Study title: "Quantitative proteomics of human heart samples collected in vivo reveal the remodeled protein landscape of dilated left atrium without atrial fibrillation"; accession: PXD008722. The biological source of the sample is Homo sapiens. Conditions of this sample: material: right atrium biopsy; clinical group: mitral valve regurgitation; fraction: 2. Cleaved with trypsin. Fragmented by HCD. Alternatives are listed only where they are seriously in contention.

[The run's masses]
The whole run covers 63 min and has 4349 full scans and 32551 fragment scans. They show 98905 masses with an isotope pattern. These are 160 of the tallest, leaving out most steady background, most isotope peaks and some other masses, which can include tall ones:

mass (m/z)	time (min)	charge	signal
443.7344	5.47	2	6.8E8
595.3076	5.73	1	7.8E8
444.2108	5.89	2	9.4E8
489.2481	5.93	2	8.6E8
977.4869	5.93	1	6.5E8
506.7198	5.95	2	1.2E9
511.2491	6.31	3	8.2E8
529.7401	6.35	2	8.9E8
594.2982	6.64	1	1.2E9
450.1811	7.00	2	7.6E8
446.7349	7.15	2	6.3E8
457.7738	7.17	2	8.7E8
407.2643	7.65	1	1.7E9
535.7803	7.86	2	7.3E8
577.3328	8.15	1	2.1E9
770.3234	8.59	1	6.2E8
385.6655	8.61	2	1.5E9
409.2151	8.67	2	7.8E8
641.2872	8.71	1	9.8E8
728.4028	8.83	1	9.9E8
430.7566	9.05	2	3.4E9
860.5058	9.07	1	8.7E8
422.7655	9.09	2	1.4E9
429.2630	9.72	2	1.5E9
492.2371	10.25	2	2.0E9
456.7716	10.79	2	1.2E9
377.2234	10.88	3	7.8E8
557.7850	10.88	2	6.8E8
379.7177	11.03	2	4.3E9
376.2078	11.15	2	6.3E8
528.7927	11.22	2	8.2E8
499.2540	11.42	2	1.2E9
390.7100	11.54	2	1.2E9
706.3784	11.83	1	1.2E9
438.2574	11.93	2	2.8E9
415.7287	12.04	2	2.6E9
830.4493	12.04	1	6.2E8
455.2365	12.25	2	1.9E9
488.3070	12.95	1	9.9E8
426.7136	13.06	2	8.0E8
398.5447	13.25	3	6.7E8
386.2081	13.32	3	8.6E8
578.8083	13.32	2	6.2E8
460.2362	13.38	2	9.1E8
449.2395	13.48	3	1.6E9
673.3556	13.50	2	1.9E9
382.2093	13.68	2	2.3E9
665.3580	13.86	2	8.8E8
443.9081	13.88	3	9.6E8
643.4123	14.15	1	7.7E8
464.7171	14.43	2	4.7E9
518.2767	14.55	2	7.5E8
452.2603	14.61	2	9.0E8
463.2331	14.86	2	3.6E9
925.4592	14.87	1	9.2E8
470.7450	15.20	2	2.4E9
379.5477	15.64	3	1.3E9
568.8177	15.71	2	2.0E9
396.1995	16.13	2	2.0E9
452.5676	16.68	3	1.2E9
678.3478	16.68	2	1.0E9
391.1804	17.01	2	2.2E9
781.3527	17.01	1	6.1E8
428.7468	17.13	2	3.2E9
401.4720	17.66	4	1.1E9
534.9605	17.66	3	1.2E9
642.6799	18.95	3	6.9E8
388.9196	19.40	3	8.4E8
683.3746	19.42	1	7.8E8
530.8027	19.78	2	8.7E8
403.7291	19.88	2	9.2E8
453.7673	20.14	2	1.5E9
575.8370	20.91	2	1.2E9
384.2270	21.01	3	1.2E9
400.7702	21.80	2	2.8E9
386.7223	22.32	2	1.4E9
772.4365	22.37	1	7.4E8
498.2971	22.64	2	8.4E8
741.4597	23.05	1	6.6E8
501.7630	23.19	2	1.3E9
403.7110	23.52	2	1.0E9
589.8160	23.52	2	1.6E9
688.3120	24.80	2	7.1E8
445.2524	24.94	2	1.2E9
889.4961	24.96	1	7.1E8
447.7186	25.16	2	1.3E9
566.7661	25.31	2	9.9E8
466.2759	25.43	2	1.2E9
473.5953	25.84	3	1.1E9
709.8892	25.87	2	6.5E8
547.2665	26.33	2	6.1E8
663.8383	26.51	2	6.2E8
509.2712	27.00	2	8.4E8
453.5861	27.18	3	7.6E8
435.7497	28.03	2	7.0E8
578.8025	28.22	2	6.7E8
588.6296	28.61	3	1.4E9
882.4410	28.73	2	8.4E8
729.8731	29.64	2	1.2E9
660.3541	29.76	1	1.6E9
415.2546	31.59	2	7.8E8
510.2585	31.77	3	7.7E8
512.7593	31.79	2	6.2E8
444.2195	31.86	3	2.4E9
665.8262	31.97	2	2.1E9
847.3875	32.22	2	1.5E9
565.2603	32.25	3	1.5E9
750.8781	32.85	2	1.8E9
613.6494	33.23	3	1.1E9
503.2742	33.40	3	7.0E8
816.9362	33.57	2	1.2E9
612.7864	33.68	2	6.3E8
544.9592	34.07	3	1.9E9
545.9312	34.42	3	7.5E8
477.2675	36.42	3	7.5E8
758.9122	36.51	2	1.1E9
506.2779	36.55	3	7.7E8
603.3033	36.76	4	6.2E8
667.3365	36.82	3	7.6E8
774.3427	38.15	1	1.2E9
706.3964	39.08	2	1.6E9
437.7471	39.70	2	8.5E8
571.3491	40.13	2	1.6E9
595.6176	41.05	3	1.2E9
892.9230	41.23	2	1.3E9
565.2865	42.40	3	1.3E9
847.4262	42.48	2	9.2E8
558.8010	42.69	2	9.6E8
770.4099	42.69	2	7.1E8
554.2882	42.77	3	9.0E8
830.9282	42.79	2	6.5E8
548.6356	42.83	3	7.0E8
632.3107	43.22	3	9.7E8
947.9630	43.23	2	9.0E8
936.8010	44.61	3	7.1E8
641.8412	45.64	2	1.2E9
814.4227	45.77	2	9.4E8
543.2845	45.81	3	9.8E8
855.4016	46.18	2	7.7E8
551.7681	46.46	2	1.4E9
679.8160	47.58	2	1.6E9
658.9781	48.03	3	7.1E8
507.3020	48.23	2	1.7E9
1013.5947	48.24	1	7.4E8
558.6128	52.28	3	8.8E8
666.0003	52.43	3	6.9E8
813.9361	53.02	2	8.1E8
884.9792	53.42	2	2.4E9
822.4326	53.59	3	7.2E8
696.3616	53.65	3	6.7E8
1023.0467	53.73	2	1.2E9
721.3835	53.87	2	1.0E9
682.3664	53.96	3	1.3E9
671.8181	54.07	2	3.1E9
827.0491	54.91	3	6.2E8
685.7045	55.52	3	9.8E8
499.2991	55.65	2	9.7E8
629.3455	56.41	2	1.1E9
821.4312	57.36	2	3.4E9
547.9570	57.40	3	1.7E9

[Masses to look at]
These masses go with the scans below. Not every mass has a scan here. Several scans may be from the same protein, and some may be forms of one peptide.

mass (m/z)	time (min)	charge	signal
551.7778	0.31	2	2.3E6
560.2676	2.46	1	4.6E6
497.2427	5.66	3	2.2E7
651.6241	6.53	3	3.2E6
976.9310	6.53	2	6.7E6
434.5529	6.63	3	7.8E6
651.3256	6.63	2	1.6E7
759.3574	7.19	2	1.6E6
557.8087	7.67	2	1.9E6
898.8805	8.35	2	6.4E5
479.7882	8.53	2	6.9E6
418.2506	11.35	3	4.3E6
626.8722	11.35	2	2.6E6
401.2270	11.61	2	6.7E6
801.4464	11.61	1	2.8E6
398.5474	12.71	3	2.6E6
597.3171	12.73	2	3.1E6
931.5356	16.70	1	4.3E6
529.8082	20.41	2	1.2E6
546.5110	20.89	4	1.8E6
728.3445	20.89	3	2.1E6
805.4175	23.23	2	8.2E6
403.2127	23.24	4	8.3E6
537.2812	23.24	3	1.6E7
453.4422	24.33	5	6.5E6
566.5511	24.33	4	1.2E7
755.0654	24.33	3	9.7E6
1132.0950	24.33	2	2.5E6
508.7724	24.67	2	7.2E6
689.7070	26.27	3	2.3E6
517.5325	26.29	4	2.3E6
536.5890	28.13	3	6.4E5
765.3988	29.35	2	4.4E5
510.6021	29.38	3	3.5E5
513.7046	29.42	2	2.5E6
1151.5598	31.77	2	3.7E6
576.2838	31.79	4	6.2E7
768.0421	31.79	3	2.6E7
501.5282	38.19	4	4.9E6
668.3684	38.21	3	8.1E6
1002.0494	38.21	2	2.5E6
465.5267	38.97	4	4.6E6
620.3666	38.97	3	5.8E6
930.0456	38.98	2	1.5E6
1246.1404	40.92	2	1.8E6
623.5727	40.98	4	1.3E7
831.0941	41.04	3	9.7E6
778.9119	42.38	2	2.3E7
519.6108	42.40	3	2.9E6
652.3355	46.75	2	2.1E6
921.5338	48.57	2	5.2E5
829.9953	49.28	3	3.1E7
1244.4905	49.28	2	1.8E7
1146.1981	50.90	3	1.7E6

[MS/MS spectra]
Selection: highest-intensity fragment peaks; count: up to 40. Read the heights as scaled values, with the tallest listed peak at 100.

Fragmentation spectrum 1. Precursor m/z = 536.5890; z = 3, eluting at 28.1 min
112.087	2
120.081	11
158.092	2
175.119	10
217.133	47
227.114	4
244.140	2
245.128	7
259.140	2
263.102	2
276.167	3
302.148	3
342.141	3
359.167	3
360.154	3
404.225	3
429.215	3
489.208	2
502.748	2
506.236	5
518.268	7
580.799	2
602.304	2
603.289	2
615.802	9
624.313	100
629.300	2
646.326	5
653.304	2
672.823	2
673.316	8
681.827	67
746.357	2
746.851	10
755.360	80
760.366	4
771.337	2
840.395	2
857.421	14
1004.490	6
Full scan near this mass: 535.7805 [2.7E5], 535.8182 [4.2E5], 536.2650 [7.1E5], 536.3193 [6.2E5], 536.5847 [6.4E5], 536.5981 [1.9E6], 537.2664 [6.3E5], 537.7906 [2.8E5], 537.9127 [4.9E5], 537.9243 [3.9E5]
Fragment annotation: no ion series assigned
Best match: no peptide assigned

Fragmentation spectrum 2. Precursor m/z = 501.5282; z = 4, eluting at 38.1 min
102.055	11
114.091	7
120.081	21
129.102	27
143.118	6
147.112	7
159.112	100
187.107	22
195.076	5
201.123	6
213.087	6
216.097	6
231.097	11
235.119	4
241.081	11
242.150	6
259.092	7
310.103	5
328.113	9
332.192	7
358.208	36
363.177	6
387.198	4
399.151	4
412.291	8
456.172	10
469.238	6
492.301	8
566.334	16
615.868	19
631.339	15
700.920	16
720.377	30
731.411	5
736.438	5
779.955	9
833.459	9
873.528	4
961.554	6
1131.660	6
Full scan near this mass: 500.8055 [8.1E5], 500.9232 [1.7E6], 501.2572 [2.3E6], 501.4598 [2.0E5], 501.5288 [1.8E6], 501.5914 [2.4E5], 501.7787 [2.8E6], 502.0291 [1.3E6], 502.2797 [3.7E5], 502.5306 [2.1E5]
Fragment annotation:
147.112: y1+
358.208: y4+
720.377: y7+
833.459: y8+
961.554: y9+
1131.660: y11+
566.334: y11++
615.868: y12++
700.920: y14++
736.438: y15++
779.955: y16++
187.107: b2+
129.102: y1-H2O+
469.238: y5-NH3+
159.112: a2+
216.097: int. SAG
231.097: int. EE-CO
235.119: int. PH
241.081: int. EE-H2O
242.150: int. AGL
259.092: int. EE
363.177: int. PHQ
412.291: int. GLKL
102.055: immonium E
Best match: SVEESAGLVGLKLPHQPGGK
ID confidence: 99%
Not ruled out: nothing close

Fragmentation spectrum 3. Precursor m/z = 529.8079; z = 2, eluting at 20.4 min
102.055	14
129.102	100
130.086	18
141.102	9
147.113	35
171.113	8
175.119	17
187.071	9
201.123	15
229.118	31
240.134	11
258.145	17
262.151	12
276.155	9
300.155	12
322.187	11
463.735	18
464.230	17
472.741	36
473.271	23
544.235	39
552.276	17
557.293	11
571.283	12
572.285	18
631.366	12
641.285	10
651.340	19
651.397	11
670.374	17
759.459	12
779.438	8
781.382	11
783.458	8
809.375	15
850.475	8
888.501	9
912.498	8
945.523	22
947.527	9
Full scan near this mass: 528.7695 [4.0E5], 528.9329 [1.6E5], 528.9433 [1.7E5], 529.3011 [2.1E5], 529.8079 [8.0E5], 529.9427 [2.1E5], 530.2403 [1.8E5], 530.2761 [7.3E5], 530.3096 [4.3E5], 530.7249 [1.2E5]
Fragment annotation:
147.113: y1+
276.155: y2+
631.366: y5+
759.459: y6+
888.501: y7+
945.523: y8+
473.271: y8++
171.113: b2+
300.155: b3+
557.293: b5+
670.374: b6+
783.458: b7+
912.498: b8+
129.102: y1-H2O+
130.086: y1-NH3+
258.145: y2-H2O+
102.055: immonium E
Best match: LGEKEILEK
ID confidence: 99%
Not ruled out: nothing close

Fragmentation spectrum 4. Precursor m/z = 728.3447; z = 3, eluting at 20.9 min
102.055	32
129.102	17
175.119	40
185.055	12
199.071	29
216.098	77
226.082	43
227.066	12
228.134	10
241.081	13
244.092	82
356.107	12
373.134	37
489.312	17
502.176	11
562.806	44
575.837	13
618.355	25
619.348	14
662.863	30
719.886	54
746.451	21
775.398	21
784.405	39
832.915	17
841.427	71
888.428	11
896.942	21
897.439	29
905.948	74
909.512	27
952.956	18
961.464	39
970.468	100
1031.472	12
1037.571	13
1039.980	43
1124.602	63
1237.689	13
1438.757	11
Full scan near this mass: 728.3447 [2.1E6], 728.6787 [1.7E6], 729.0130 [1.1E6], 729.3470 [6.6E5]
Fragment annotation:
175.119: y1+
489.312: y4+
618.355: y5+
746.451: y6+
909.512: y7+
1037.571: y8+
1124.602: y9+
562.806: y9++
1237.689: y10+
619.348: y10++
662.863: y11++
1438.757: y12+
719.886: y12++
784.405: y13++
841.427: y14++
905.948: y15++
970.468: y16++
244.092: b2+
373.134: b3+
502.176: b4+
775.398: y13-H2O++
832.915: y14-NH3++
896.942: y15-H2O++
897.439: y15-NH3++
961.464: y16-H2O++
226.082: b2-H2O+
227.066: b2-NH3+
356.107: b3-NH3+
216.098: a2+
102.055: immonium E
Best match: NEEENENSISQYKESVKR
ID confidence: 99%
Not ruled out: nothing close

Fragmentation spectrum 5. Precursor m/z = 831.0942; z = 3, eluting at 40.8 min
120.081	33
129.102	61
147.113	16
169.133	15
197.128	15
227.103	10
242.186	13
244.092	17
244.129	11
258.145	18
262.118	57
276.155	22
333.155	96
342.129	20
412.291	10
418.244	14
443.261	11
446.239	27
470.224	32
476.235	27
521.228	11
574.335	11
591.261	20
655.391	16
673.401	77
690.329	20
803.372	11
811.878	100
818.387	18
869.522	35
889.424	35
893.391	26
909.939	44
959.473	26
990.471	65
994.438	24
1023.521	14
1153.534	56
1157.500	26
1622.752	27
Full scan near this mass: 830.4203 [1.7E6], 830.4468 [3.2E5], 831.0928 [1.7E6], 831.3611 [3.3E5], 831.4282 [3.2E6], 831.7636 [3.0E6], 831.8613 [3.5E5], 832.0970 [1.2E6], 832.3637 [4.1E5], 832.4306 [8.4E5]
Fragment annotation:
147.113: y1+
276.155: y2+
476.235: y4+
591.261: y5+
690.329: y6+
818.387: y7+
889.424: y8+
990.471: y9+
1153.534: y10+
1622.752: y14+
811.878: y14++
909.939: y16++
959.473: y17++
1023.521: y18++
262.118: b2+
333.155: b3+
446.239: b4+
574.335: b5+
673.401: b6+
869.522: b8+
129.102: y1-H2O+
258.145: y2-H2O+
803.372: y14-NH3++
655.391: b6-H2O+
418.244: a4+
169.133: int. VP-CO
197.128: int. VP
227.103: int. PE
242.186: int. LK
244.129: int. DK
342.129: int. PED
412.291: int. ALKV
470.224: int. PEDK
120.081: immonium F
Best match: FNALKVPVPEDKYTAQVDAEEK
ID confidence: 99%
Not ruled out: nothing close

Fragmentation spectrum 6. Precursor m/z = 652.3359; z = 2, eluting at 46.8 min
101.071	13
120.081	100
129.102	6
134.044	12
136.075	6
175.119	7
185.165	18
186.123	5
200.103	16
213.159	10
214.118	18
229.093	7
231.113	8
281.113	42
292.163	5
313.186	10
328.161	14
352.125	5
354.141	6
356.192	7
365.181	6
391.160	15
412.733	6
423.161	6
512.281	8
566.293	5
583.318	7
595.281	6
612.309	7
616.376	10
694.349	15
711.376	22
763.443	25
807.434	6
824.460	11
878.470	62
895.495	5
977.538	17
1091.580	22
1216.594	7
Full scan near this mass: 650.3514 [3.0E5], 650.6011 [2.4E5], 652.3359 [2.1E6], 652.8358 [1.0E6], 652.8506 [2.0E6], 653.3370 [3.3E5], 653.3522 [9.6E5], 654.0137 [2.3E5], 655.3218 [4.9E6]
Fragment annotation:
134.044: y1+
281.113: y2+
213.159: b2+
512.281: b6+
583.318: b7+
711.376: b8+
824.460: b9+
895.495: b10+
391.160: y3-H2O+
566.293: b7-NH3+
694.349: b8-NH3+
807.434: b9-NH3+
878.470: b10-NH3+
185.165: a2+
200.103: int. AQ
214.118: int. VGG
229.093: int. GGN
313.186: int. AQL
328.161: int. VGGN
101.071: immonium Q
120.081: immonium F
Best match: IVGGNAAQLAQFD
ID confidence: 99%
Not ruled out: nothing close

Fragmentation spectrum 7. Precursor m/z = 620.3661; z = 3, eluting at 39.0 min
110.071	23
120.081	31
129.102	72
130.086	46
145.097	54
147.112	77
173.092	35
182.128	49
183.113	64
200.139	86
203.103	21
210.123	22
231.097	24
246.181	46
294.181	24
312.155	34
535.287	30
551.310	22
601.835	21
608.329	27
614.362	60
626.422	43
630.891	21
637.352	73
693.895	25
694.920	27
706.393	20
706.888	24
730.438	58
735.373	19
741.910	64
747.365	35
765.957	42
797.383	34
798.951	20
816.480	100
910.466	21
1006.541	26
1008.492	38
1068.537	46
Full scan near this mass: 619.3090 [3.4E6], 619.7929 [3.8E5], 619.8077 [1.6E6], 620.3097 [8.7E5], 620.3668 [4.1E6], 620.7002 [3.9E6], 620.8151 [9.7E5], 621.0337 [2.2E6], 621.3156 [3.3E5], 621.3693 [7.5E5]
Fragment annotation:
147.112: y1+
246.181: y2+
626.422: y6+
630.891: y11++
694.920: y12++
730.438: y13++
765.957: y14++
816.480: y15++
129.102: y1-H2O+
130.086: y1-NH3+
210.123: b2-H2O+
312.155: b3-NH3+
551.310: b10-NH3++
608.329: b11-H2O++
706.393: b13-H2O++
706.888: b13-NH3++
741.910: b14-H2O++
798.951: b15-NH3++
200.139: a2+
614.362: p-H2O+++
145.097: int. TA-CO
173.092: int. TA
110.071: immonium H
Best match: QVTAAQLHLRDPVAIVK
ID confidence: 99%
Not ruled out: nothing close

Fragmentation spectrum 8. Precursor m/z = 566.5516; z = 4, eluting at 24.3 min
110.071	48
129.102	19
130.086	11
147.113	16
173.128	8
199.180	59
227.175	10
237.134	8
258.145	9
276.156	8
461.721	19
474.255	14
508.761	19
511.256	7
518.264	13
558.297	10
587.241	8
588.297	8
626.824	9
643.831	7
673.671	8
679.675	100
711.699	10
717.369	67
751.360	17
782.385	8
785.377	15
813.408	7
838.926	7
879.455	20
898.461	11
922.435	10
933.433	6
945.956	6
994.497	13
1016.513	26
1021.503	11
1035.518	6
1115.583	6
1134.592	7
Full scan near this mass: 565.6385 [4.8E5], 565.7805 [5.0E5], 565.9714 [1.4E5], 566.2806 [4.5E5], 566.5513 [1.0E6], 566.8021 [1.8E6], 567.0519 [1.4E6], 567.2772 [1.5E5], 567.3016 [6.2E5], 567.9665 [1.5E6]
Fragment annotation:
147.113: y1+
276.156: y2+
474.255: y4+
588.297: y5+
751.360: y6+
879.455: y7+
1016.513: y8+
508.761: y8++
1115.583: y9+
558.297: y9++
626.824: y10++
679.675: y17+++
717.369: y18+++
227.175: b2+
813.408: b7+
129.102: y1-H2O+
130.086: y1-NH3+
258.145: y2-H2O+
838.926: y14-H2O++
199.180: a2+
237.134: int. VH
110.071: immonium H
Best match: LLGEREDVVHVHKYNPTEK
ID confidence: 99%
Not ruled out: nothing close

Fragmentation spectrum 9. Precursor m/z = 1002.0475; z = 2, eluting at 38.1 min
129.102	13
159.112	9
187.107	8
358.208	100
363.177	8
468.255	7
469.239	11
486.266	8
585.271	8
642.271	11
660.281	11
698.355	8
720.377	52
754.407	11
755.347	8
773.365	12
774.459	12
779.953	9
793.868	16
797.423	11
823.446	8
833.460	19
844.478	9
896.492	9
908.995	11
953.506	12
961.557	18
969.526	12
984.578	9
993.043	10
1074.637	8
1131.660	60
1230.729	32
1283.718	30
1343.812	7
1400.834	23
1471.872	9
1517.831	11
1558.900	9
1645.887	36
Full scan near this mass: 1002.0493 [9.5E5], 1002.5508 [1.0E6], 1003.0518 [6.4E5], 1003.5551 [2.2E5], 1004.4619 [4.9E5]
Same neutral mass as scan 2, in a different charge state and at about the same time. Recurring here: that scan's b2+, y4+, y7+, y8+, y9+, y11+ and y16++.
Fragment annotation:
358.208: y4+
486.266: y5+
720.377: y7+
833.460: y8+
961.557: y9+
1074.637: y10+
1131.660: y11+
1230.729: y12+
1343.812: y13+
1400.834: y14+
1471.872: y15+
1558.900: y16+
779.953: y16++
844.478: y17++
908.995: y18++
187.107: b2+
660.281: b7+
773.365: b8+
1283.718: b13+
1517.831: b15+
1645.887: b16+
823.446: b16++
129.102: y1-H2O+
469.239: y5-NH3+
642.271: b7-H2O+
159.112: a2+
993.043: p-H2O++
363.177: int. PHQ
Best match: SVEESAGLVGLKLPHQPGGK
ID confidence: 99%
Not ruled out: nothing close

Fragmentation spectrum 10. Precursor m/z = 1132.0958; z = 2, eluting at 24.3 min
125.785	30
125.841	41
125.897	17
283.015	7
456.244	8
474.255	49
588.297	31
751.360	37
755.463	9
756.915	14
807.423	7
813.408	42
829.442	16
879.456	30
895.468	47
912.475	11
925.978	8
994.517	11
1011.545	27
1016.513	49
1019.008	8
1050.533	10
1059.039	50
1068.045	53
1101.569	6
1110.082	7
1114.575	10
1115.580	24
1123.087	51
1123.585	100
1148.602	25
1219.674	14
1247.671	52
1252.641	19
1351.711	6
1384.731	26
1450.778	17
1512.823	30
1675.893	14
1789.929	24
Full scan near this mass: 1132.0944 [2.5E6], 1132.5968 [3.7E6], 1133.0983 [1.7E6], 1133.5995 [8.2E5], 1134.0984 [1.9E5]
Same neutral mass as scan 8, at another charge and at about the same time. Recurring here: that scan's b7+, y4+, y5+, y6+, y7+, y8+ and y9+.
Fragment annotation:
474.255: y4+
588.297: y5+
751.360: y6+
879.456: y7+
1016.513: y8+
1115.580: y9+
1252.641: y10+
1351.711: y11+
1450.778: y12+
925.978: y15++
1019.008: y17++
813.408: b7+
912.475: b8+
1011.545: b9+
1148.602: b10+
1247.671: b11+
1384.731: b12+
1512.823: b13+
756.915: b13++
1675.893: b14+
1789.929: b15+
895.468: b15++
994.517: b17++
1059.039: b18++
456.244: y4-H2O+
829.442: b14-H2O++
1050.533: b18-NH3++
1219.674: a11+
1123.087: p-H2O++
1123.585: p-NH3++
Best match: LLGEREDVVHVHKYNPTEK
ID confidence: 99%
Not ruled out: nothing close

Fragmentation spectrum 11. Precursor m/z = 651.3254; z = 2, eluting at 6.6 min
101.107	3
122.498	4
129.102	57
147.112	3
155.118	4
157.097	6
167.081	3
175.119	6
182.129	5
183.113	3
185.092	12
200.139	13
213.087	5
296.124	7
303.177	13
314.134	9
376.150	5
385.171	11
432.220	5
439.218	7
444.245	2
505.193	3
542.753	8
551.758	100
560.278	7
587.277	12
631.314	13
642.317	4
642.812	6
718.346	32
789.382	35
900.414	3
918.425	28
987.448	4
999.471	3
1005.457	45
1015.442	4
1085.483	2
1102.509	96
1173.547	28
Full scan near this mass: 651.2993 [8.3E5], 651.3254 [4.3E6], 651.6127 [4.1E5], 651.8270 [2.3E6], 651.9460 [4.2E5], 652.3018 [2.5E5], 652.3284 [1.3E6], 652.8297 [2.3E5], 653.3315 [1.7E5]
Fragment annotation:
175.119: y1+
303.177: y2+
432.220: y3+
560.278: y4+
631.314: y5+
718.346: y6+
789.382: y7+
918.425: y8+
1005.457: y9+
1102.509: y10+
551.758: y10++
1173.547: y11+
587.277: y11++
200.139: b2+
999.471: b10+
900.414: y8-H2O+
987.448: y9-H2O+
1085.483: y10-NH3+
542.753: y10-H2O++
182.129: b2-H2O+
183.113: b2-NH3+
101.107: a1+
642.317: p-H2O++
642.812: p-NH3++
157.097: int. PS-CO
167.081: int. PS-H2O
185.092: int. PS
296.124: int. PSE-H2O
314.134: int. PSE
385.171: int. APSE
Best match: KAPSEASAQEQR
ID confidence: 99%
Not ruled out: nothing close

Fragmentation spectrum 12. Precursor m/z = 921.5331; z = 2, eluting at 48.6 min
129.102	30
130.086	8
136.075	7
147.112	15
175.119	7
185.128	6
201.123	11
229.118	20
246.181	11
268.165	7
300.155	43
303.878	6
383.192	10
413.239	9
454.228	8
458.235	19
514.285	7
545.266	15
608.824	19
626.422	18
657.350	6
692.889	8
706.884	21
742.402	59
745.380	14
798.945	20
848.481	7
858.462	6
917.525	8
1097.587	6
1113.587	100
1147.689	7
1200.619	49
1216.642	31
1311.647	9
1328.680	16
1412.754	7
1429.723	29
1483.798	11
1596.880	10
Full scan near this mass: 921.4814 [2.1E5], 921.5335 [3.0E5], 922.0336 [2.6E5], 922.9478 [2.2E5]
Against scan 7, this peptide measures about 17.02 Da lighter. Recurring here: that scan's y1+, y2+ and y6+.
Fragment annotation:
147.112: y1+
246.181: y2+
626.422: y6+
1147.689: y10+
383.192: b4+
454.228: b5+
1216.642: b11+
608.824: b11++
657.350: b12++
1412.754: b13+
706.884: b13++
1483.798: b14+
742.402: b14++
1596.880: b15+
798.945: b15++
848.481: b16++
129.102: y1-H2O+
130.086: y1-NH3+
268.165: int. PVA
Best match: (pyro)-QVTAAQLHLRDPVAIVK
ID confidence: 99%
Not ruled out: nothing close

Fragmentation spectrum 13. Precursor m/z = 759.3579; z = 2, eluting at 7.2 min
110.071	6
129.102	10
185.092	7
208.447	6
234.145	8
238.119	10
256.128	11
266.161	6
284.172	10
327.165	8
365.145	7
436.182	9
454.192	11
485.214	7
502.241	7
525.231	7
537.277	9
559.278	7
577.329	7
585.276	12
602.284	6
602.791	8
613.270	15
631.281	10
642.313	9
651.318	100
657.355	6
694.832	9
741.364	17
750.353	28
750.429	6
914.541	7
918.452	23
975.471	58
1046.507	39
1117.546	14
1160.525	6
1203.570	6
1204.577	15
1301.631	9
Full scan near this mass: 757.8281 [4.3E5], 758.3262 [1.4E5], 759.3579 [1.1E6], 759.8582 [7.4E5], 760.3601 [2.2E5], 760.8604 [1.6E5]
Fragment annotation:
234.145: y2+
577.329: y5+
918.452: y8+
975.471: y9+
1046.507: y10+
1117.546: y11+
559.278: y11++
1204.577: y12+
602.791: y12++
1301.631: y13+
651.318: y13++
694.832: y14++
129.102: y1-H2O+
642.313: y13-H2O++
454.192: b5-H2O+
525.231: b6-H2O+
750.353: p-H2O++
185.092: int. SP
238.119: int. PSA-H2O
256.128: int. PSA
327.165: int. PSAA
Best match: ESPSAAGPEDKSQSK
ID confidence: 99%
Not ruled out: nothing close

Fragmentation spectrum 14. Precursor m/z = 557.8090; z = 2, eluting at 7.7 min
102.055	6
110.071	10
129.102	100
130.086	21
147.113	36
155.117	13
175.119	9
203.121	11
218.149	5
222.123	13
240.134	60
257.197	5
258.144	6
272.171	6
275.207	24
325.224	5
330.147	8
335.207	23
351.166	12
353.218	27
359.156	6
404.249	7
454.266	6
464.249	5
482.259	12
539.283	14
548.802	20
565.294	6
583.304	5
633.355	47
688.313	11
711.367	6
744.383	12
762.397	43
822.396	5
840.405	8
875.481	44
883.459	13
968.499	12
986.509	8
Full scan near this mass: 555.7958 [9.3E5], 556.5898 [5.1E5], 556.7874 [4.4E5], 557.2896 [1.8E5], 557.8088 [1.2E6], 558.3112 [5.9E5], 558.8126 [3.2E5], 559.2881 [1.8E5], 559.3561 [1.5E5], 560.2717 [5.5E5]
Fragment annotation:
147.113: y1+
275.207: y2+
404.249: y3+
633.355: y5+
762.397: y6+
875.481: y7+
240.134: b2+
353.218: b3+
482.259: b4+
583.304: b5+
711.367: b6+
840.405: b7+
968.499: b8+
129.102: y1-H2O+
130.086: y1-NH3+
257.197: y2-H2O+
258.144: y4-NH3++
744.383: y6-H2O+
222.123: b2-H2O+
335.207: b3-H2O+
464.249: b4-H2O+
565.294: b5-H2O+
822.396: b7-H2O+
325.224: a3+
454.266: a4+
548.802: p-H2O++
359.156: int. ETQ
102.055: immonium E
Best match: (pyro)-QKLETQEKK
ID confidence: 99%
Not ruled out: nothing close

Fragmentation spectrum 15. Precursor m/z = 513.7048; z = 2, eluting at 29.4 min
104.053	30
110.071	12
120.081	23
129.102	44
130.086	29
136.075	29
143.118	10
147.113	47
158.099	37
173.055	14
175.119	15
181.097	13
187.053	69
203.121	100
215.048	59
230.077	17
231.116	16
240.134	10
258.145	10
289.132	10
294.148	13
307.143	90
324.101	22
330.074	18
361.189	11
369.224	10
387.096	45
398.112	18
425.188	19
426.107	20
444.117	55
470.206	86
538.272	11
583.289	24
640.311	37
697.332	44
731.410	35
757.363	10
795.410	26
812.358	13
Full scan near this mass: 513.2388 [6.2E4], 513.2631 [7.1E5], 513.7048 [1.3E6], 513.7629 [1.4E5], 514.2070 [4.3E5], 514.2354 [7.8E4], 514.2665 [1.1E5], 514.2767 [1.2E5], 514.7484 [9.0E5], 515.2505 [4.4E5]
Fragment annotation:
147.113: y1+
307.143: y2+
470.206: y3+
583.289: y4+
640.311: y5+
697.332: y6+
812.358: y7+
215.048: b2+
330.074: b3+
387.096: b4+
444.117: b5+
129.102: y1-H2O+
130.086: y1-NH3+
289.132: y2-H2O+
426.107: b5-H2O+
187.053: a2+
173.055: int. DG
230.077: int. DGG
324.101: int. YC(cam)
136.075: immonium Y
Best match: C(pyrocam)ADGGLYC(cam)K
ID confidence: 75%
Not ruled out: something else, probability 25%

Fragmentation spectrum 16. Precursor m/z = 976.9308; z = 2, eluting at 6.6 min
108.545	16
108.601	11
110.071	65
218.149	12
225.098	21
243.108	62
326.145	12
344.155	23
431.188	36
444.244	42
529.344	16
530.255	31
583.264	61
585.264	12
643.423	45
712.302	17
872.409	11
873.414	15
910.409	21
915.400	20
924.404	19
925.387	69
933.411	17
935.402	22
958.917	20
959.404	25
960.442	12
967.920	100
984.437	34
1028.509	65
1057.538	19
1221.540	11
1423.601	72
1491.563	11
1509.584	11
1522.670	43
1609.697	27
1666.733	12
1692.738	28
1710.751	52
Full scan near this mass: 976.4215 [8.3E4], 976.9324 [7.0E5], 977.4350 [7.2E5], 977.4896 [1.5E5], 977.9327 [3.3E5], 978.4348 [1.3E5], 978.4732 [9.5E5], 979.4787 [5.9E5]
Fragment annotation:
243.108: y2+
344.155: y3+
431.188: y4+
530.255: y5+
873.414: b8+
960.442: b9+
1221.540: b12+
1423.601: b14+
712.302: b14++
1522.670: b15+
1609.697: b16+
1710.751: b17+
924.404: b18++
225.098: y2-H2O+
326.145: y3-H2O+
1692.738: b17-H2O+
915.400: b18-H2O++
967.920: p-H2O++
110.071: immonium H
Best match: RAQTTNSNSSSSSDVSTHS
ID confidence: 90%
Not ruled out: nothing close

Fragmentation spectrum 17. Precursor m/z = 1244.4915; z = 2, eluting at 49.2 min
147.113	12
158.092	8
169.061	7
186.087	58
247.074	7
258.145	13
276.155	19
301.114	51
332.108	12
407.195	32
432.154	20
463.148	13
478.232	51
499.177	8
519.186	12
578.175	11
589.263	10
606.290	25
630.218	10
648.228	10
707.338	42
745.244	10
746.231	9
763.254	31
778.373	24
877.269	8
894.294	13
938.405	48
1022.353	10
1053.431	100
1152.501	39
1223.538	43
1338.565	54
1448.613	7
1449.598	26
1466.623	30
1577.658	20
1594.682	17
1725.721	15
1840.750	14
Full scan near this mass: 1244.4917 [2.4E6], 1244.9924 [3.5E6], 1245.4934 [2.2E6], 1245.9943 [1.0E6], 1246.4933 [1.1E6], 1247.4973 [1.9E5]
Fragment annotation:
147.113: y1+
276.155: y2+
407.195: y3+
478.232: y4+
606.290: y5+
707.338: y6+
778.373: y7+
938.405: y8+
1053.431: y9+
1152.501: y10+
1223.538: y11+
1338.565: y12+
1466.623: y13+
1594.682: y14+
1725.721: y15+
1840.750: y16+
186.087: b2+
301.114: b3+
432.154: b4+
519.186: b5+
648.228: b6+
763.254: b7+
894.294: b8+
1022.353: b9+
258.145: y2-H2O+
589.263: y5-NH3+
1448.613: y13-H2O+
1449.598: y13-NH3+
1577.658: y14-NH3+
169.061: b2-NH3+
630.218: b6-H2O+
745.244: b7-H2O+
746.231: b7-NH3+
877.269: b8-NH3+
158.092: a2+
247.074: int. DM
332.108: int. SED
463.148: int. DMSE
Best match: NADMSEDMQQDAVDC(cam)ATQAMEK
ID confidence: 99%
Not ruled out: nothing close

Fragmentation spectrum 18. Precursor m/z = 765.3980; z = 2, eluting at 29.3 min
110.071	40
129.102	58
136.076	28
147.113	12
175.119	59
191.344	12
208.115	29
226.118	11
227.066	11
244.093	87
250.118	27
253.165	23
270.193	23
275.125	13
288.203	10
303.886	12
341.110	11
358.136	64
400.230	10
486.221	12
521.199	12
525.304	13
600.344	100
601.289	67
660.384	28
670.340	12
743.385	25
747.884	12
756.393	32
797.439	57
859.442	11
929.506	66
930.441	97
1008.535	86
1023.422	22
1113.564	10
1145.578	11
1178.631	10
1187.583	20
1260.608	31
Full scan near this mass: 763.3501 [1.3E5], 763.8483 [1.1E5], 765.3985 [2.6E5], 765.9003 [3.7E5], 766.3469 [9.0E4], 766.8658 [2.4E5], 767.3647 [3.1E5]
Fragment annotation:
175.119: y1+
400.230: y4+
600.344: y6+
929.506: y9+
1145.578: y11+
1260.608: y12+
270.193: b2+
601.289: b5+
930.441: b8+
1187.583: b11+
253.165: b2-NH3+
756.393: p-H2O++
226.118: int. GPA
Best match: LRDTDTLDLSGPAR
ID confidence: 99%
Not ruled out: nothing close

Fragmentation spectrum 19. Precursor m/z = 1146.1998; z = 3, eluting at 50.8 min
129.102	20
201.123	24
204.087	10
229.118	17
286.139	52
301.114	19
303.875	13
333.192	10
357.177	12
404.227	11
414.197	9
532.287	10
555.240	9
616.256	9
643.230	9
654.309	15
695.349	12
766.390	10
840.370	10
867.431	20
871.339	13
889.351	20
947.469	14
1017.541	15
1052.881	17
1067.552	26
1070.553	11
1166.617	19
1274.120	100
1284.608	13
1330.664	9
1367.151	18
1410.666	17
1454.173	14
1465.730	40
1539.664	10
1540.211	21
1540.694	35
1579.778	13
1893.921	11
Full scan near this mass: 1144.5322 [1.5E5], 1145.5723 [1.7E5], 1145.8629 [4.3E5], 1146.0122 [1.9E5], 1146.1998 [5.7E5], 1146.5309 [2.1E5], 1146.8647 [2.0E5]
Fragment annotation:
333.192: y2+
404.227: y3+
532.287: y4+
695.349: y5+
766.390: y6+
867.431: y7+
1067.552: y9+
1166.617: y10+
1465.730: y13+
1579.778: y14+
1893.921: y17+
947.469: y17++
1274.120: y24++
1367.151: y26++
1410.666: y27++
1454.173: y28++
1540.211: y30++
229.118: b2+
286.139: b3+
357.177: b4+
414.197: b5+
616.256: b7+
889.351: b10+
129.102: y1-H2O+
871.339: b10-H2O+
201.123: a2+
301.114: int. GAGD
555.240: int. PGAEEA
Best match: DLGAGDSSGEPGAEEAVGEKNPSDVSLTAYQAWK picked at isotope +1
ID confidence: 99%
Not ruled out: nothing close

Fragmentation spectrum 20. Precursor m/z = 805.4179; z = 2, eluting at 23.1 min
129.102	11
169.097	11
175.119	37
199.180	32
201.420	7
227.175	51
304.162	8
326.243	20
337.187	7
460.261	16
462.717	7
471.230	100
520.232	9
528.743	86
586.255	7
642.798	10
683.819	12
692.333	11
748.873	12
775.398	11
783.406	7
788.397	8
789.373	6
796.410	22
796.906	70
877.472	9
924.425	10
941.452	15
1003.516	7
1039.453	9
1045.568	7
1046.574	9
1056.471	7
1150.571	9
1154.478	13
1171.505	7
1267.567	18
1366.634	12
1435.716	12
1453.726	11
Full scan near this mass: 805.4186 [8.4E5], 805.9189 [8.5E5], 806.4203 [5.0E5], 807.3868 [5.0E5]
Fragment annotation:
175.119: y1+
304.162: y2+
460.261: y3+
941.452: y7+
471.230: y7++
1056.471: y8+
528.743: y8++
1171.505: y9+
586.255: y9++
642.798: y10++
692.333: y11++
748.873: y12++
227.175: b2+
326.243: b3+
1150.571: b10+
1435.716: b12+
924.425: y7-NH3+
462.717: y7-NH3++
1039.453: y8-NH3+
520.232: y8-NH3++
1154.478: y9-NH3+
1267.567: y10-NH3+
1366.634: y11-NH3+
683.819: y11-NH3++
1003.516: b9-H2O+
199.180: a2+
796.410: p-H2O++
796.906: p-NH3++
Best match: ILVLDDTNHERER
ID confidence: 99%
Not ruled out: nothing close

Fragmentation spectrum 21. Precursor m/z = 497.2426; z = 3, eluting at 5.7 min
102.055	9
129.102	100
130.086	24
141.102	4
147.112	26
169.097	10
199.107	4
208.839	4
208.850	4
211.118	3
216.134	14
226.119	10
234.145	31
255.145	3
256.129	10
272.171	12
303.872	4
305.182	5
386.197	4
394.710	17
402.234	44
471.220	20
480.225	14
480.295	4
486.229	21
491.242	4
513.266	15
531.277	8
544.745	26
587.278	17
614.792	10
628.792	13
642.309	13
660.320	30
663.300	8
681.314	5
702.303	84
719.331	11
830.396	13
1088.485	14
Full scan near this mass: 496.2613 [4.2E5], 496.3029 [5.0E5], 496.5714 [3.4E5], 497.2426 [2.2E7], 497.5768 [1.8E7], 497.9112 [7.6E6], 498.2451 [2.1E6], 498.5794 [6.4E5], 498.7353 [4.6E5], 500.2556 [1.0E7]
Fragment annotation:
147.112: y1+
234.145: y2+
305.182: y3+
402.234: y4+
531.277: y5+
660.320: y6+
394.710: y7++
486.229: b4+
587.278: b5+
702.303: b6+
830.396: b7+
480.225: b8++
1088.485: b9+
544.745: b9++
628.792: b11++
129.102: y1-H2O+
130.086: y1-NH3+
216.134: y2-H2O+
513.266: y5-H2O+
642.309: y6-H2O+
386.197: y7-NH3++
211.118: b2-NH3+
471.220: b8-H2O++
663.300: b12-H2O++
491.242: p-H2O+++
141.102: int. PA-CO
169.097: int. PA
256.129: int. PAS
102.055: immonium E
Best match: AREETDKEEPASK
ID confidence: 99%
Not ruled out: nothing close

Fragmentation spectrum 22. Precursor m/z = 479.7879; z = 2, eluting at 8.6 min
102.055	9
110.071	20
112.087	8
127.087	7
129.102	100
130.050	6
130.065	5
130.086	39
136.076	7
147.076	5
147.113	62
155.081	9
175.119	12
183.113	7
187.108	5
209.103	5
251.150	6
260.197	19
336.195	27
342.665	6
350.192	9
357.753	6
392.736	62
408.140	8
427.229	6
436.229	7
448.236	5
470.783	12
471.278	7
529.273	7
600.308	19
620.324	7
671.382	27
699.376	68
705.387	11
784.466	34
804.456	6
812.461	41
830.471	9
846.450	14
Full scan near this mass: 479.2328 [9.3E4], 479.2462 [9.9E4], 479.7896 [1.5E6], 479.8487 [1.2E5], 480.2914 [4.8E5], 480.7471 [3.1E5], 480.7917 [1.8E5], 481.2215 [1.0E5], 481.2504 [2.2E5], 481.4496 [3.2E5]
Fragment annotation:
147.113: y1+
260.197: y2+
357.753: y6++
130.050: b1+
529.273: b4+
600.308: b5+
699.376: b6+
350.192: b6++
812.461: b7+
129.102: y1-H2O+
130.086: y1-NH3+
102.055: a1+
671.382: a6+
784.466: a7+
470.783: p-H2O++
471.278: p-NH3++
112.087: immonium R-NH3
Best match: (ac)-SDRKAVIK
ID confidence: 99%
Not ruled out: nothing close

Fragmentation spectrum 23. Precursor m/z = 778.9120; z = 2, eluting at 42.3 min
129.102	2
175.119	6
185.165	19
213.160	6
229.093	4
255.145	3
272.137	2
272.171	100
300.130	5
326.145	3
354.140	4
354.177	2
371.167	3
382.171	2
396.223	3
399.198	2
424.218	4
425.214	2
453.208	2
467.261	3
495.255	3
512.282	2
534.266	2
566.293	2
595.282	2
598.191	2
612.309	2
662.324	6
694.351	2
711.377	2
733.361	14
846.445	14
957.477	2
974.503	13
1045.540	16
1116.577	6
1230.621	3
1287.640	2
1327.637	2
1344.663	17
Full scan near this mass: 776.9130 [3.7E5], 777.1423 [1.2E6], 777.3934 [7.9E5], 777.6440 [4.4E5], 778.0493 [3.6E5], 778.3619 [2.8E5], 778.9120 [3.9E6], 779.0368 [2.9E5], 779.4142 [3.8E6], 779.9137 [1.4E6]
Relative to scan 6, this peptide measures about 253.15 Da heavier. The peaks in common include scan 6's b2+, b6+ and b8+. Shifted by that mass: scan 6's y2+ to 534.266 (y4+ here).
Fragment annotation:
175.119: y1+
272.171: y2+
534.266: y4+
662.324: y5+
733.361: y6+
846.445: y7+
974.503: y8+
1045.540: y9+
1116.577: y10+
1230.621: y11+
1287.640: y12+
1344.663: y13+
213.160: b2+
512.282: b6+
711.377: b8+
255.145: y2-NH3+
957.477: y8-NH3+
1327.637: y13-NH3+
424.218: b5-NH3+
495.255: b6-NH3+
566.293: b7-NH3+
694.351: b8-NH3+
185.165: a2+
229.093: int. GGN
300.130: int. GGNA
Best match: IVGGNAAQLAQFDPR
ID confidence: 99%
Not ruled out: nothing close

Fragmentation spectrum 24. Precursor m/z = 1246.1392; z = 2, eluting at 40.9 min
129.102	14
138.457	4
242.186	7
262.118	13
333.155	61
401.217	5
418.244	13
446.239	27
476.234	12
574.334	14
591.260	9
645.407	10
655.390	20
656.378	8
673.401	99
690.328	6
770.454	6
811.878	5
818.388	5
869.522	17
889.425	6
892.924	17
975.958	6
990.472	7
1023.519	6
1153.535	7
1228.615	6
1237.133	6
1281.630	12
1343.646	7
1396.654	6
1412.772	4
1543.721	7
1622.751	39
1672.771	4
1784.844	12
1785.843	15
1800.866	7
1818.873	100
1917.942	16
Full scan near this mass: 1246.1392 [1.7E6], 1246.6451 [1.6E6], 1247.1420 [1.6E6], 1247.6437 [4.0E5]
Same neutral mass as scan 5, at another charge and at about the same time. The peaks in common include that scan's y6+, y7+, y8+, y9+, y10+, y14+, y14++ and y18++.
Fragment annotation:
476.234: y4+
591.260: y5+
690.328: y6+
818.388: y7+
889.425: y8+
990.472: y9+
1153.535: y10+
1281.630: y11+
1396.654: y12+
1622.751: y14+
811.878: y14++
1818.873: y16+
1917.942: y17+
1023.519: y18++
262.118: b2+
333.155: b3+
446.239: b4+
574.334: b5+
673.401: b6+
770.454: b7+
869.522: b8+
129.102: y1-H2O+
1800.866: y16-H2O+
655.390: b6-H2O+
656.378: b6-NH3+
418.244: a4+
645.407: a6+
1237.133: p-H2O++
242.186: int. LK
Best match: FNALKVPVPEDKYTAQVDAEEK
ID confidence: 99%
Not ruled out: nothing close

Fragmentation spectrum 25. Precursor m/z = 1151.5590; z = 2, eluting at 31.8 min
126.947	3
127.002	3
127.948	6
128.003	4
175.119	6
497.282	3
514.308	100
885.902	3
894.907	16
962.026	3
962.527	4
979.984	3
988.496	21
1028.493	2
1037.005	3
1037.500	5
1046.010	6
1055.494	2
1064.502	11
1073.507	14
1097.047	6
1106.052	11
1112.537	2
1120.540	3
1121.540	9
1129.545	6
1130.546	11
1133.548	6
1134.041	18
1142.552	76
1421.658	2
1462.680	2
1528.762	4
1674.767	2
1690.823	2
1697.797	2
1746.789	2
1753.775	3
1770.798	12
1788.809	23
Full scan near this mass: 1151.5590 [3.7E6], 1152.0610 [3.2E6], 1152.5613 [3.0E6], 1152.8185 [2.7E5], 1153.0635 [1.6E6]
Fragment annotation:
175.119: y1+
514.308: y4+
1421.658: y11+
988.496: y15++
1046.010: y16++
1788.809: b14+
894.907: b14++
1064.502: b17++
497.282: y4-NH3+
979.984: y15-NH3++
1037.005: y16-H2O++
1037.500: y16-NH3++
1770.798: b14-H2O+
885.902: b14-H2O++
1055.494: b17-H2O++
1142.552: p-H2O++
Best match: NPDRELRPWC(cam)FTTDPNKR
ID confidence: 90%
Not ruled out: nothing close

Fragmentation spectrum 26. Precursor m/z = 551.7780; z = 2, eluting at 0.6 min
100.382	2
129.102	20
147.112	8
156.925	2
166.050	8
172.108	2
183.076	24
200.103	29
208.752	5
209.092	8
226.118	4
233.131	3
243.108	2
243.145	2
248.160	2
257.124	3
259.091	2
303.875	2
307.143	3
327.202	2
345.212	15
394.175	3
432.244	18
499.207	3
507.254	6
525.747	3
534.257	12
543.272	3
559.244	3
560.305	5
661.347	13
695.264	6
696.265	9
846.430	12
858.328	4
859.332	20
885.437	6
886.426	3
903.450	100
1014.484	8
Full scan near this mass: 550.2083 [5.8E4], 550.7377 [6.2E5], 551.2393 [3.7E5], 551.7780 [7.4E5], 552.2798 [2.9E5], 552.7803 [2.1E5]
Fragment annotation:
147.112: y1+
248.160: y2+
345.212: y3+
432.244: y4+
560.305: y5+
661.347: y6+
846.430: y8+
903.450: y9+
200.103: b2+
257.124: b3+
129.102: y1-H2O+
327.202: y3-H2O+
885.437: y9-H2O+
886.426: y9-NH3+
1014.484: y10-NH3+
507.254: y10-H2O++
183.076: b2-NH3+
172.108: a2+
243.108: int. QGG
Best match: AQGGQTQSPTK
ID confidence: 99%
Not ruled out: nothing close

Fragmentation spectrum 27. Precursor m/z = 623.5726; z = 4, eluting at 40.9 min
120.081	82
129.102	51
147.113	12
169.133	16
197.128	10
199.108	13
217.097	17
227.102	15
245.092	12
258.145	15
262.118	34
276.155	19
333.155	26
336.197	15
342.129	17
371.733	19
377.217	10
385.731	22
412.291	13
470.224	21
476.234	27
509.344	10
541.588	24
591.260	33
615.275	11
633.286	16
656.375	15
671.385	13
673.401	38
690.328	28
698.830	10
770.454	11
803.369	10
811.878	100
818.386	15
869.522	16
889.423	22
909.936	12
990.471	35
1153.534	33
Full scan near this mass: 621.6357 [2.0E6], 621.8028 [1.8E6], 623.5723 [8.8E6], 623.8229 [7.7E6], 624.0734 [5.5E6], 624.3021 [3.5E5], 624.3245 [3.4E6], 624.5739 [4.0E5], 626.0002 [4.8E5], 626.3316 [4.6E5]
The same neutral mass as scan 5, at another charge and at about the same time. Shared peaks include scan 5's y5+, y6+, y7+, y8+, y9+, y10+, y14++ and y16++.
Fragment annotation:
147.113: y1+
276.155: y2+
476.234: y4+
591.260: y5+
690.328: y6+
818.386: y7+
889.423: y8+
990.471: y9+
1153.534: y10+
698.830: y12++
811.878: y14++
541.588: y14+++
909.936: y16++
262.118: b2+
333.155: b3+
673.401: b6+
770.454: b7+
385.731: b7++
869.522: b8+
129.102: y1-H2O+
258.145: y2-H2O+
803.369: y14-NH3++
245.092: b2-NH3+
656.375: b6-NH3+
377.217: b7-NH3++
169.133: int. VP-CO
197.128: int. VP
199.108: int. PE-CO
227.102: int. PE
342.129: int. PED
412.291: int. ALKV
470.224: int. PEDK
633.286: int. PEDKY
120.081: immonium F
Best match: FNALKVPVPEDKYTAQVDAEEK
ID confidence: 99%
Not ruled out: nothing close

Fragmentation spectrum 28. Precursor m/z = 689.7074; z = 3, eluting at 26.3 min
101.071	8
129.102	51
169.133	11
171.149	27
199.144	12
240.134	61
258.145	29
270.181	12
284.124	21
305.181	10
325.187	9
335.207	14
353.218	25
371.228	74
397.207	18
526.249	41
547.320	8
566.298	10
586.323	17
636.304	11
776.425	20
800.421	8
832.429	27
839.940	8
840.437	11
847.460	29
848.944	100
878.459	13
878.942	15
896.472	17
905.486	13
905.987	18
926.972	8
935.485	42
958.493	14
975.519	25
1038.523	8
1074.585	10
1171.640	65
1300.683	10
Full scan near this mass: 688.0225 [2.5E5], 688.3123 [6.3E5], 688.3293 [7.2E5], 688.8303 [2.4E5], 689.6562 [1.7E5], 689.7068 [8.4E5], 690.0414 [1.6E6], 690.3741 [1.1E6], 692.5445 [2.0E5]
Fragment annotation:
305.181: y3+
547.320: y5+
776.425: y7+
847.460: y8+
975.519: y9+
1074.585: y10+
1171.640: y11+
586.323: y11++
1300.683: y12+
800.421: y15++
848.944: y16++
566.298: y16+++
905.486: y17++
258.145: b2+
371.228: b3+
896.472: b8+
129.102: y1-H2O+
958.493: y9-NH3+
839.940: y16-H2O++
840.437: y16-NH3++
240.134: b2-H2O+
353.218: b3-H2O+
878.459: b8-H2O+
284.124: int. PGE
325.187: int. PVQ
397.207: int. LPGE
526.249: int. PGELE
101.071: immonium Q
905.987: y17++ M+1
Best match: EKLPGELEPVQATQNKTGK
ID confidence: 99%
Not ruled out: nothing close

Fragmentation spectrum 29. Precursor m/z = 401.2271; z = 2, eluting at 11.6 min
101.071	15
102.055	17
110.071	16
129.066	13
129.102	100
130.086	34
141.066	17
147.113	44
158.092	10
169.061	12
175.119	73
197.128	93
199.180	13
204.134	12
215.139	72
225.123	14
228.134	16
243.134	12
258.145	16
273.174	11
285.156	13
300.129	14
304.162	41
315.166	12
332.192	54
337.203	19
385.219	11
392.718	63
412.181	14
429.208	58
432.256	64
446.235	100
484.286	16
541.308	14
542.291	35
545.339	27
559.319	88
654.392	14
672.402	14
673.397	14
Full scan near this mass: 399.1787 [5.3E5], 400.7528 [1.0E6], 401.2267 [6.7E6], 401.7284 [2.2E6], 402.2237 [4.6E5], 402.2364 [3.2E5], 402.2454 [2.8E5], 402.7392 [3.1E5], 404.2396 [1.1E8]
Fragment annotation:
147.113: y1+
332.192: y3+
446.235: y4+
559.319: y5+
672.402: y6+
243.134: b2+
129.102: y1-H2O+
130.086: y1-NH3+
258.145: y2-NH3+
315.166: y3-NH3+
429.208: y4-NH3+
542.291: y5-NH3+
225.123: b2-H2O+
102.055: a1+
215.139: a2+
228.134: int. LN
285.156: int. LNG
300.129: int. NGQ
101.071: immonium Q
Best match: ELLNGQK
ID confidence: 98%
Not ruled out: nothing close

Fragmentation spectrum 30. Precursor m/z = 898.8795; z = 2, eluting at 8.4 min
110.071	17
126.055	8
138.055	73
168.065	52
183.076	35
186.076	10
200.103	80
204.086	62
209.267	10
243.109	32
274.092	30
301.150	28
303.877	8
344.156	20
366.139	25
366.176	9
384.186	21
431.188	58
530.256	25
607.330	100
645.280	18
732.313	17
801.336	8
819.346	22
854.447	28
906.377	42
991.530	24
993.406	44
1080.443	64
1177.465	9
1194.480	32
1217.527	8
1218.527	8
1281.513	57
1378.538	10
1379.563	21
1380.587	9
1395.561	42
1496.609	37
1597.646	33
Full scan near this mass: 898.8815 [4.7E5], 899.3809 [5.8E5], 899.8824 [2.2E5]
Against scan 16, the neutral mass is about 156.10 Da lighter. The peaks in common include that scan's y2+, y3+, y4+ and y5+.
Fragment annotation:
243.109: y2+
344.156: y3+
431.188: y4+
530.256: y5+
645.280: y6+
732.313: y7+
819.346: y8+
906.377: y9+
993.406: y10+
1080.443: y11+
1194.480: y12+
1281.513: y13+
1395.561: y14+
1496.609: y15+
1597.646: y16+
200.103: b2+
301.150: b3+
801.336: y8-H2O+
1177.465: y12-NH3+
1378.538: y14-NH3+
183.076: b2-NH3+
384.186: b4-H2O+
110.071: immonium H
Best match: AQTTNSNSSSSSDVSTHS
ID confidence: 99%
Not ruled out: nothing close

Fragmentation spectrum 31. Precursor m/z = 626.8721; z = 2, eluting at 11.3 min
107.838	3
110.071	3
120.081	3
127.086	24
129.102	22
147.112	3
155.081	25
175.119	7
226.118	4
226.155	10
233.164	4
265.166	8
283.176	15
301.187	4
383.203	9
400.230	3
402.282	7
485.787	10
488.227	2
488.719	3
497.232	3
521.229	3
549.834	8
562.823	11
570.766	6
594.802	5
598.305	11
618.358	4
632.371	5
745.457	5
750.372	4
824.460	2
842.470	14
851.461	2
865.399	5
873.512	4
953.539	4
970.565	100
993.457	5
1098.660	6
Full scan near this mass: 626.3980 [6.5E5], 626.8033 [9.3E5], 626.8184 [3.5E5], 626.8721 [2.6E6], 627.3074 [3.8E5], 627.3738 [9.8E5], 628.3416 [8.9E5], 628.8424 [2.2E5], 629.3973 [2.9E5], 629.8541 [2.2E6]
Fragment annotation:
147.112: y1+
402.282: y3+
632.371: y5+
745.457: y6+
873.512: y7+
970.565: y8+
485.787: y8++
1098.660: y9+
549.834: y9++
155.081: b2+
283.176: b3+
851.461: b8+
129.102: y1-H2O+
953.539: y8-NH3+
265.166: b3-H2O+
127.086: a2+
618.358: p-NH3++
226.118: int. PQ
226.155: int. PK
Best match: GPKPQLTEVRK
ID confidence: 99%
Not ruled out: nothing close

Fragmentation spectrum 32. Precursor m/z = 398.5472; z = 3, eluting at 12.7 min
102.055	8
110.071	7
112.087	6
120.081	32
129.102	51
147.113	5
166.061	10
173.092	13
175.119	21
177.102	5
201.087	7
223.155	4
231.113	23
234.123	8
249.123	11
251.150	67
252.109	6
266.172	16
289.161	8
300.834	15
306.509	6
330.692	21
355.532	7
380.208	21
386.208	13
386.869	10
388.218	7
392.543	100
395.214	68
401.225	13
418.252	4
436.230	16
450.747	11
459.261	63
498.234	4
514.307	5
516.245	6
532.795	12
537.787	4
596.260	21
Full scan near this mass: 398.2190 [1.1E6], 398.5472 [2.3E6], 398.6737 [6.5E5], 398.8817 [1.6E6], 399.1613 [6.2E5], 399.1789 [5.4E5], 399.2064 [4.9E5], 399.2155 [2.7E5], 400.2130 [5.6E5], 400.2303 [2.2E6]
Fragment annotation:
175.119: y1+
418.252: y3+
266.172: y4++
330.692: y5++
395.214: y6++
459.261: y7++
306.509: y7+++
532.795: y8++
355.532: y8+++
401.225: y3-NH3+
514.307: y4-NH3+
386.208: y6-H2O++
450.747: y7-NH3++
516.245: b4-H2O+
102.055: a1+
249.123: a2+
392.543: p-H2O+++
112.087: immonium R-NH3
120.081: immonium F
Best match: EFKEEISRR
ID confidence: 99%
Not ruled out: nothing close

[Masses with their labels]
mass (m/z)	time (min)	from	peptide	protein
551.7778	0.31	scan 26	AQGGQTQSPTK	CAP2
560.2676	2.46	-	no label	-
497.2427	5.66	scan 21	AREETDKEEPASK	SSB
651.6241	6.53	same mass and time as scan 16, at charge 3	RAQTTNSNSSSSSDVSTHS	CLASP1
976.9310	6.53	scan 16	RAQTTNSNSSSSSDVSTHS	CLASP1
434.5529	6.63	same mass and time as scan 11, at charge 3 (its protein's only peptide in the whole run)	KAPSEASAQEQR	MRM3 (rests on one peptide)
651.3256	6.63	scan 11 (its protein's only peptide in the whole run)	KAPSEASAQEQR	MRM3 (rests on one peptide)
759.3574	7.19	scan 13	ESPSAAGPEDKSQSK	MAP7D1
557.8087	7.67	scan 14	(pyro)-QKLETQEKK	CHMP2A
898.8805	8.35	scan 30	AQTTNSNSSSSSDVSTHS	CLASP1
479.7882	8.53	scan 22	(ac)-SDRKAVIK	DYNLL2
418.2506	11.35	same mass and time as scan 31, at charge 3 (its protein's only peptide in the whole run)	GPKPQLTEVRK	TTC7B (rests on one peptide)
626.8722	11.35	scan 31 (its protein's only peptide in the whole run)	GPKPQLTEVRK	TTC7B (rests on one peptide)
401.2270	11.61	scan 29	ELLNGQK	GPD1
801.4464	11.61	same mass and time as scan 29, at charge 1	ELLNGQK	GPD1
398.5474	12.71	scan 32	EFKEEISRR	UBQLN4
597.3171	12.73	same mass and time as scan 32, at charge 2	EFKEEISRR	UBQLN4
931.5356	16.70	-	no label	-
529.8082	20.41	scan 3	LGEKEILEK	SETD3
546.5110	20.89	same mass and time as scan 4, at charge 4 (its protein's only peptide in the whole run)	NEEENENSISQYKESVKR	MRPS35 (rests on one peptide)
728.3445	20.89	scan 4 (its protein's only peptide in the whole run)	NEEENENSISQYKESVKR	MRPS35 (rests on one peptide)
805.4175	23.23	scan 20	ILVLDDTNHERER	CNP
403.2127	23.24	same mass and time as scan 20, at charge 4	ILVLDDTNHERER	CNP
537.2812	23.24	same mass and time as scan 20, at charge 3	ILVLDDTNHERER	CNP
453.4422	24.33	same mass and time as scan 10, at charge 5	LLGEREDVVHVHKYNPTEK	PAM
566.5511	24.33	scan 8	LLGEREDVVHVHKYNPTEK	PAM
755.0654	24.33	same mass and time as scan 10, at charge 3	LLGEREDVVHVHKYNPTEK	PAM
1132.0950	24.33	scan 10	LLGEREDVVHVHKYNPTEK	PAM
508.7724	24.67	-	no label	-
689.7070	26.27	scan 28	EKLPGELEPVQATQNKTGK	EIF3G
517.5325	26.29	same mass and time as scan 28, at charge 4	EKLPGELEPVQATQNKTGK	EIF3G
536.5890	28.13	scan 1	no label	-
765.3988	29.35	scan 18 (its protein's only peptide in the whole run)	LRDTDTLDLSGPAR	DHX16 (rests on one peptide)
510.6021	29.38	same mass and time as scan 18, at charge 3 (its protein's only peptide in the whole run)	LRDTDTLDLSGPAR	DHX16 (rests on one peptide)
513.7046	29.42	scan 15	C(pyrocam)ADGGLYC(cam)K (uncertain)	GBE1, if the peptide is right
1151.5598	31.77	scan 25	NPDRELRPWC(cam)FTTDPNKR	PLG
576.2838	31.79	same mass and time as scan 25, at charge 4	NPDRELRPWC(cam)FTTDPNKR	PLG
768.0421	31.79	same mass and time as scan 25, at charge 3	NPDRELRPWC(cam)FTTDPNKR	PLG
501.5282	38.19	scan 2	SVEESAGLVGLKLPHQPGGK	FMC1
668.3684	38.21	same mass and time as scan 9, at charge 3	SVEESAGLVGLKLPHQPGGK	FMC1
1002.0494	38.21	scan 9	SVEESAGLVGLKLPHQPGGK	FMC1
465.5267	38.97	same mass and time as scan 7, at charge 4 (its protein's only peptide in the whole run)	QVTAAQLHLRDPVAIVK	MRPL13 (rests on one peptide)
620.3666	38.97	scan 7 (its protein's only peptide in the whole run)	QVTAAQLHLRDPVAIVK	MRPL13 (rests on one peptide)
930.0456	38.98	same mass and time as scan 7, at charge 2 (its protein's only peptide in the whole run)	QVTAAQLHLRDPVAIVK	MRPL13 (rests on one peptide)
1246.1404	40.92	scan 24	FNALKVPVPEDKYTAQVDAEEK	ATP5PD
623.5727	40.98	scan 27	FNALKVPVPEDKYTAQVDAEEK	ATP5PD
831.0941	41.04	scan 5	FNALKVPVPEDKYTAQVDAEEK	ATP5PD
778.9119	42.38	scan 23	IVGGNAAQLAQFDPR	GPD1
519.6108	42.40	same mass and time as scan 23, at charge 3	IVGGNAAQLAQFDPR	GPD1
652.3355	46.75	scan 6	IVGGNAAQLAQFD	GPD1
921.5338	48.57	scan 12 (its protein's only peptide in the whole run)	(pyro)-QVTAAQLHLRDPVAIVK	MRPL13 (rests on one peptide)
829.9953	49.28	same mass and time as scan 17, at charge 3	NADMSEDMQQDAVDC(cam)ATQAMEK	DYNLL2
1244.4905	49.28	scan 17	NADMSEDMQQDAVDC(cam)ATQAMEK	DYNLL2
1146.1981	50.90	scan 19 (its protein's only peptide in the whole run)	DLGAGDSSGEPGAEEAVGEKNPSDVSLTAYQAWK picked at isotope +1	STYXL2 (rests on one peptide)

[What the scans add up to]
- Scans 6, 23 and 29: 3 peptides of Glycerol-3-phosphate dehydrogenase [NAD(+)], cytoplasmic (GPD1, P21695). These scans cover residues 21-35 and 290-296 of its 349 residues.
- Scans 16 and 30: 2 peptides of CLIP-associating protein 1 (CLASP1, Q7Z460). These scans cover residues 1520-1538 of its 1538 residues.
- Scans 17 and 22: 2 peptides of Dynein light chain 2, cytoplasmic (DYNLL2, Q96FJ2). These scans cover residues 2-31 of its 89 residues.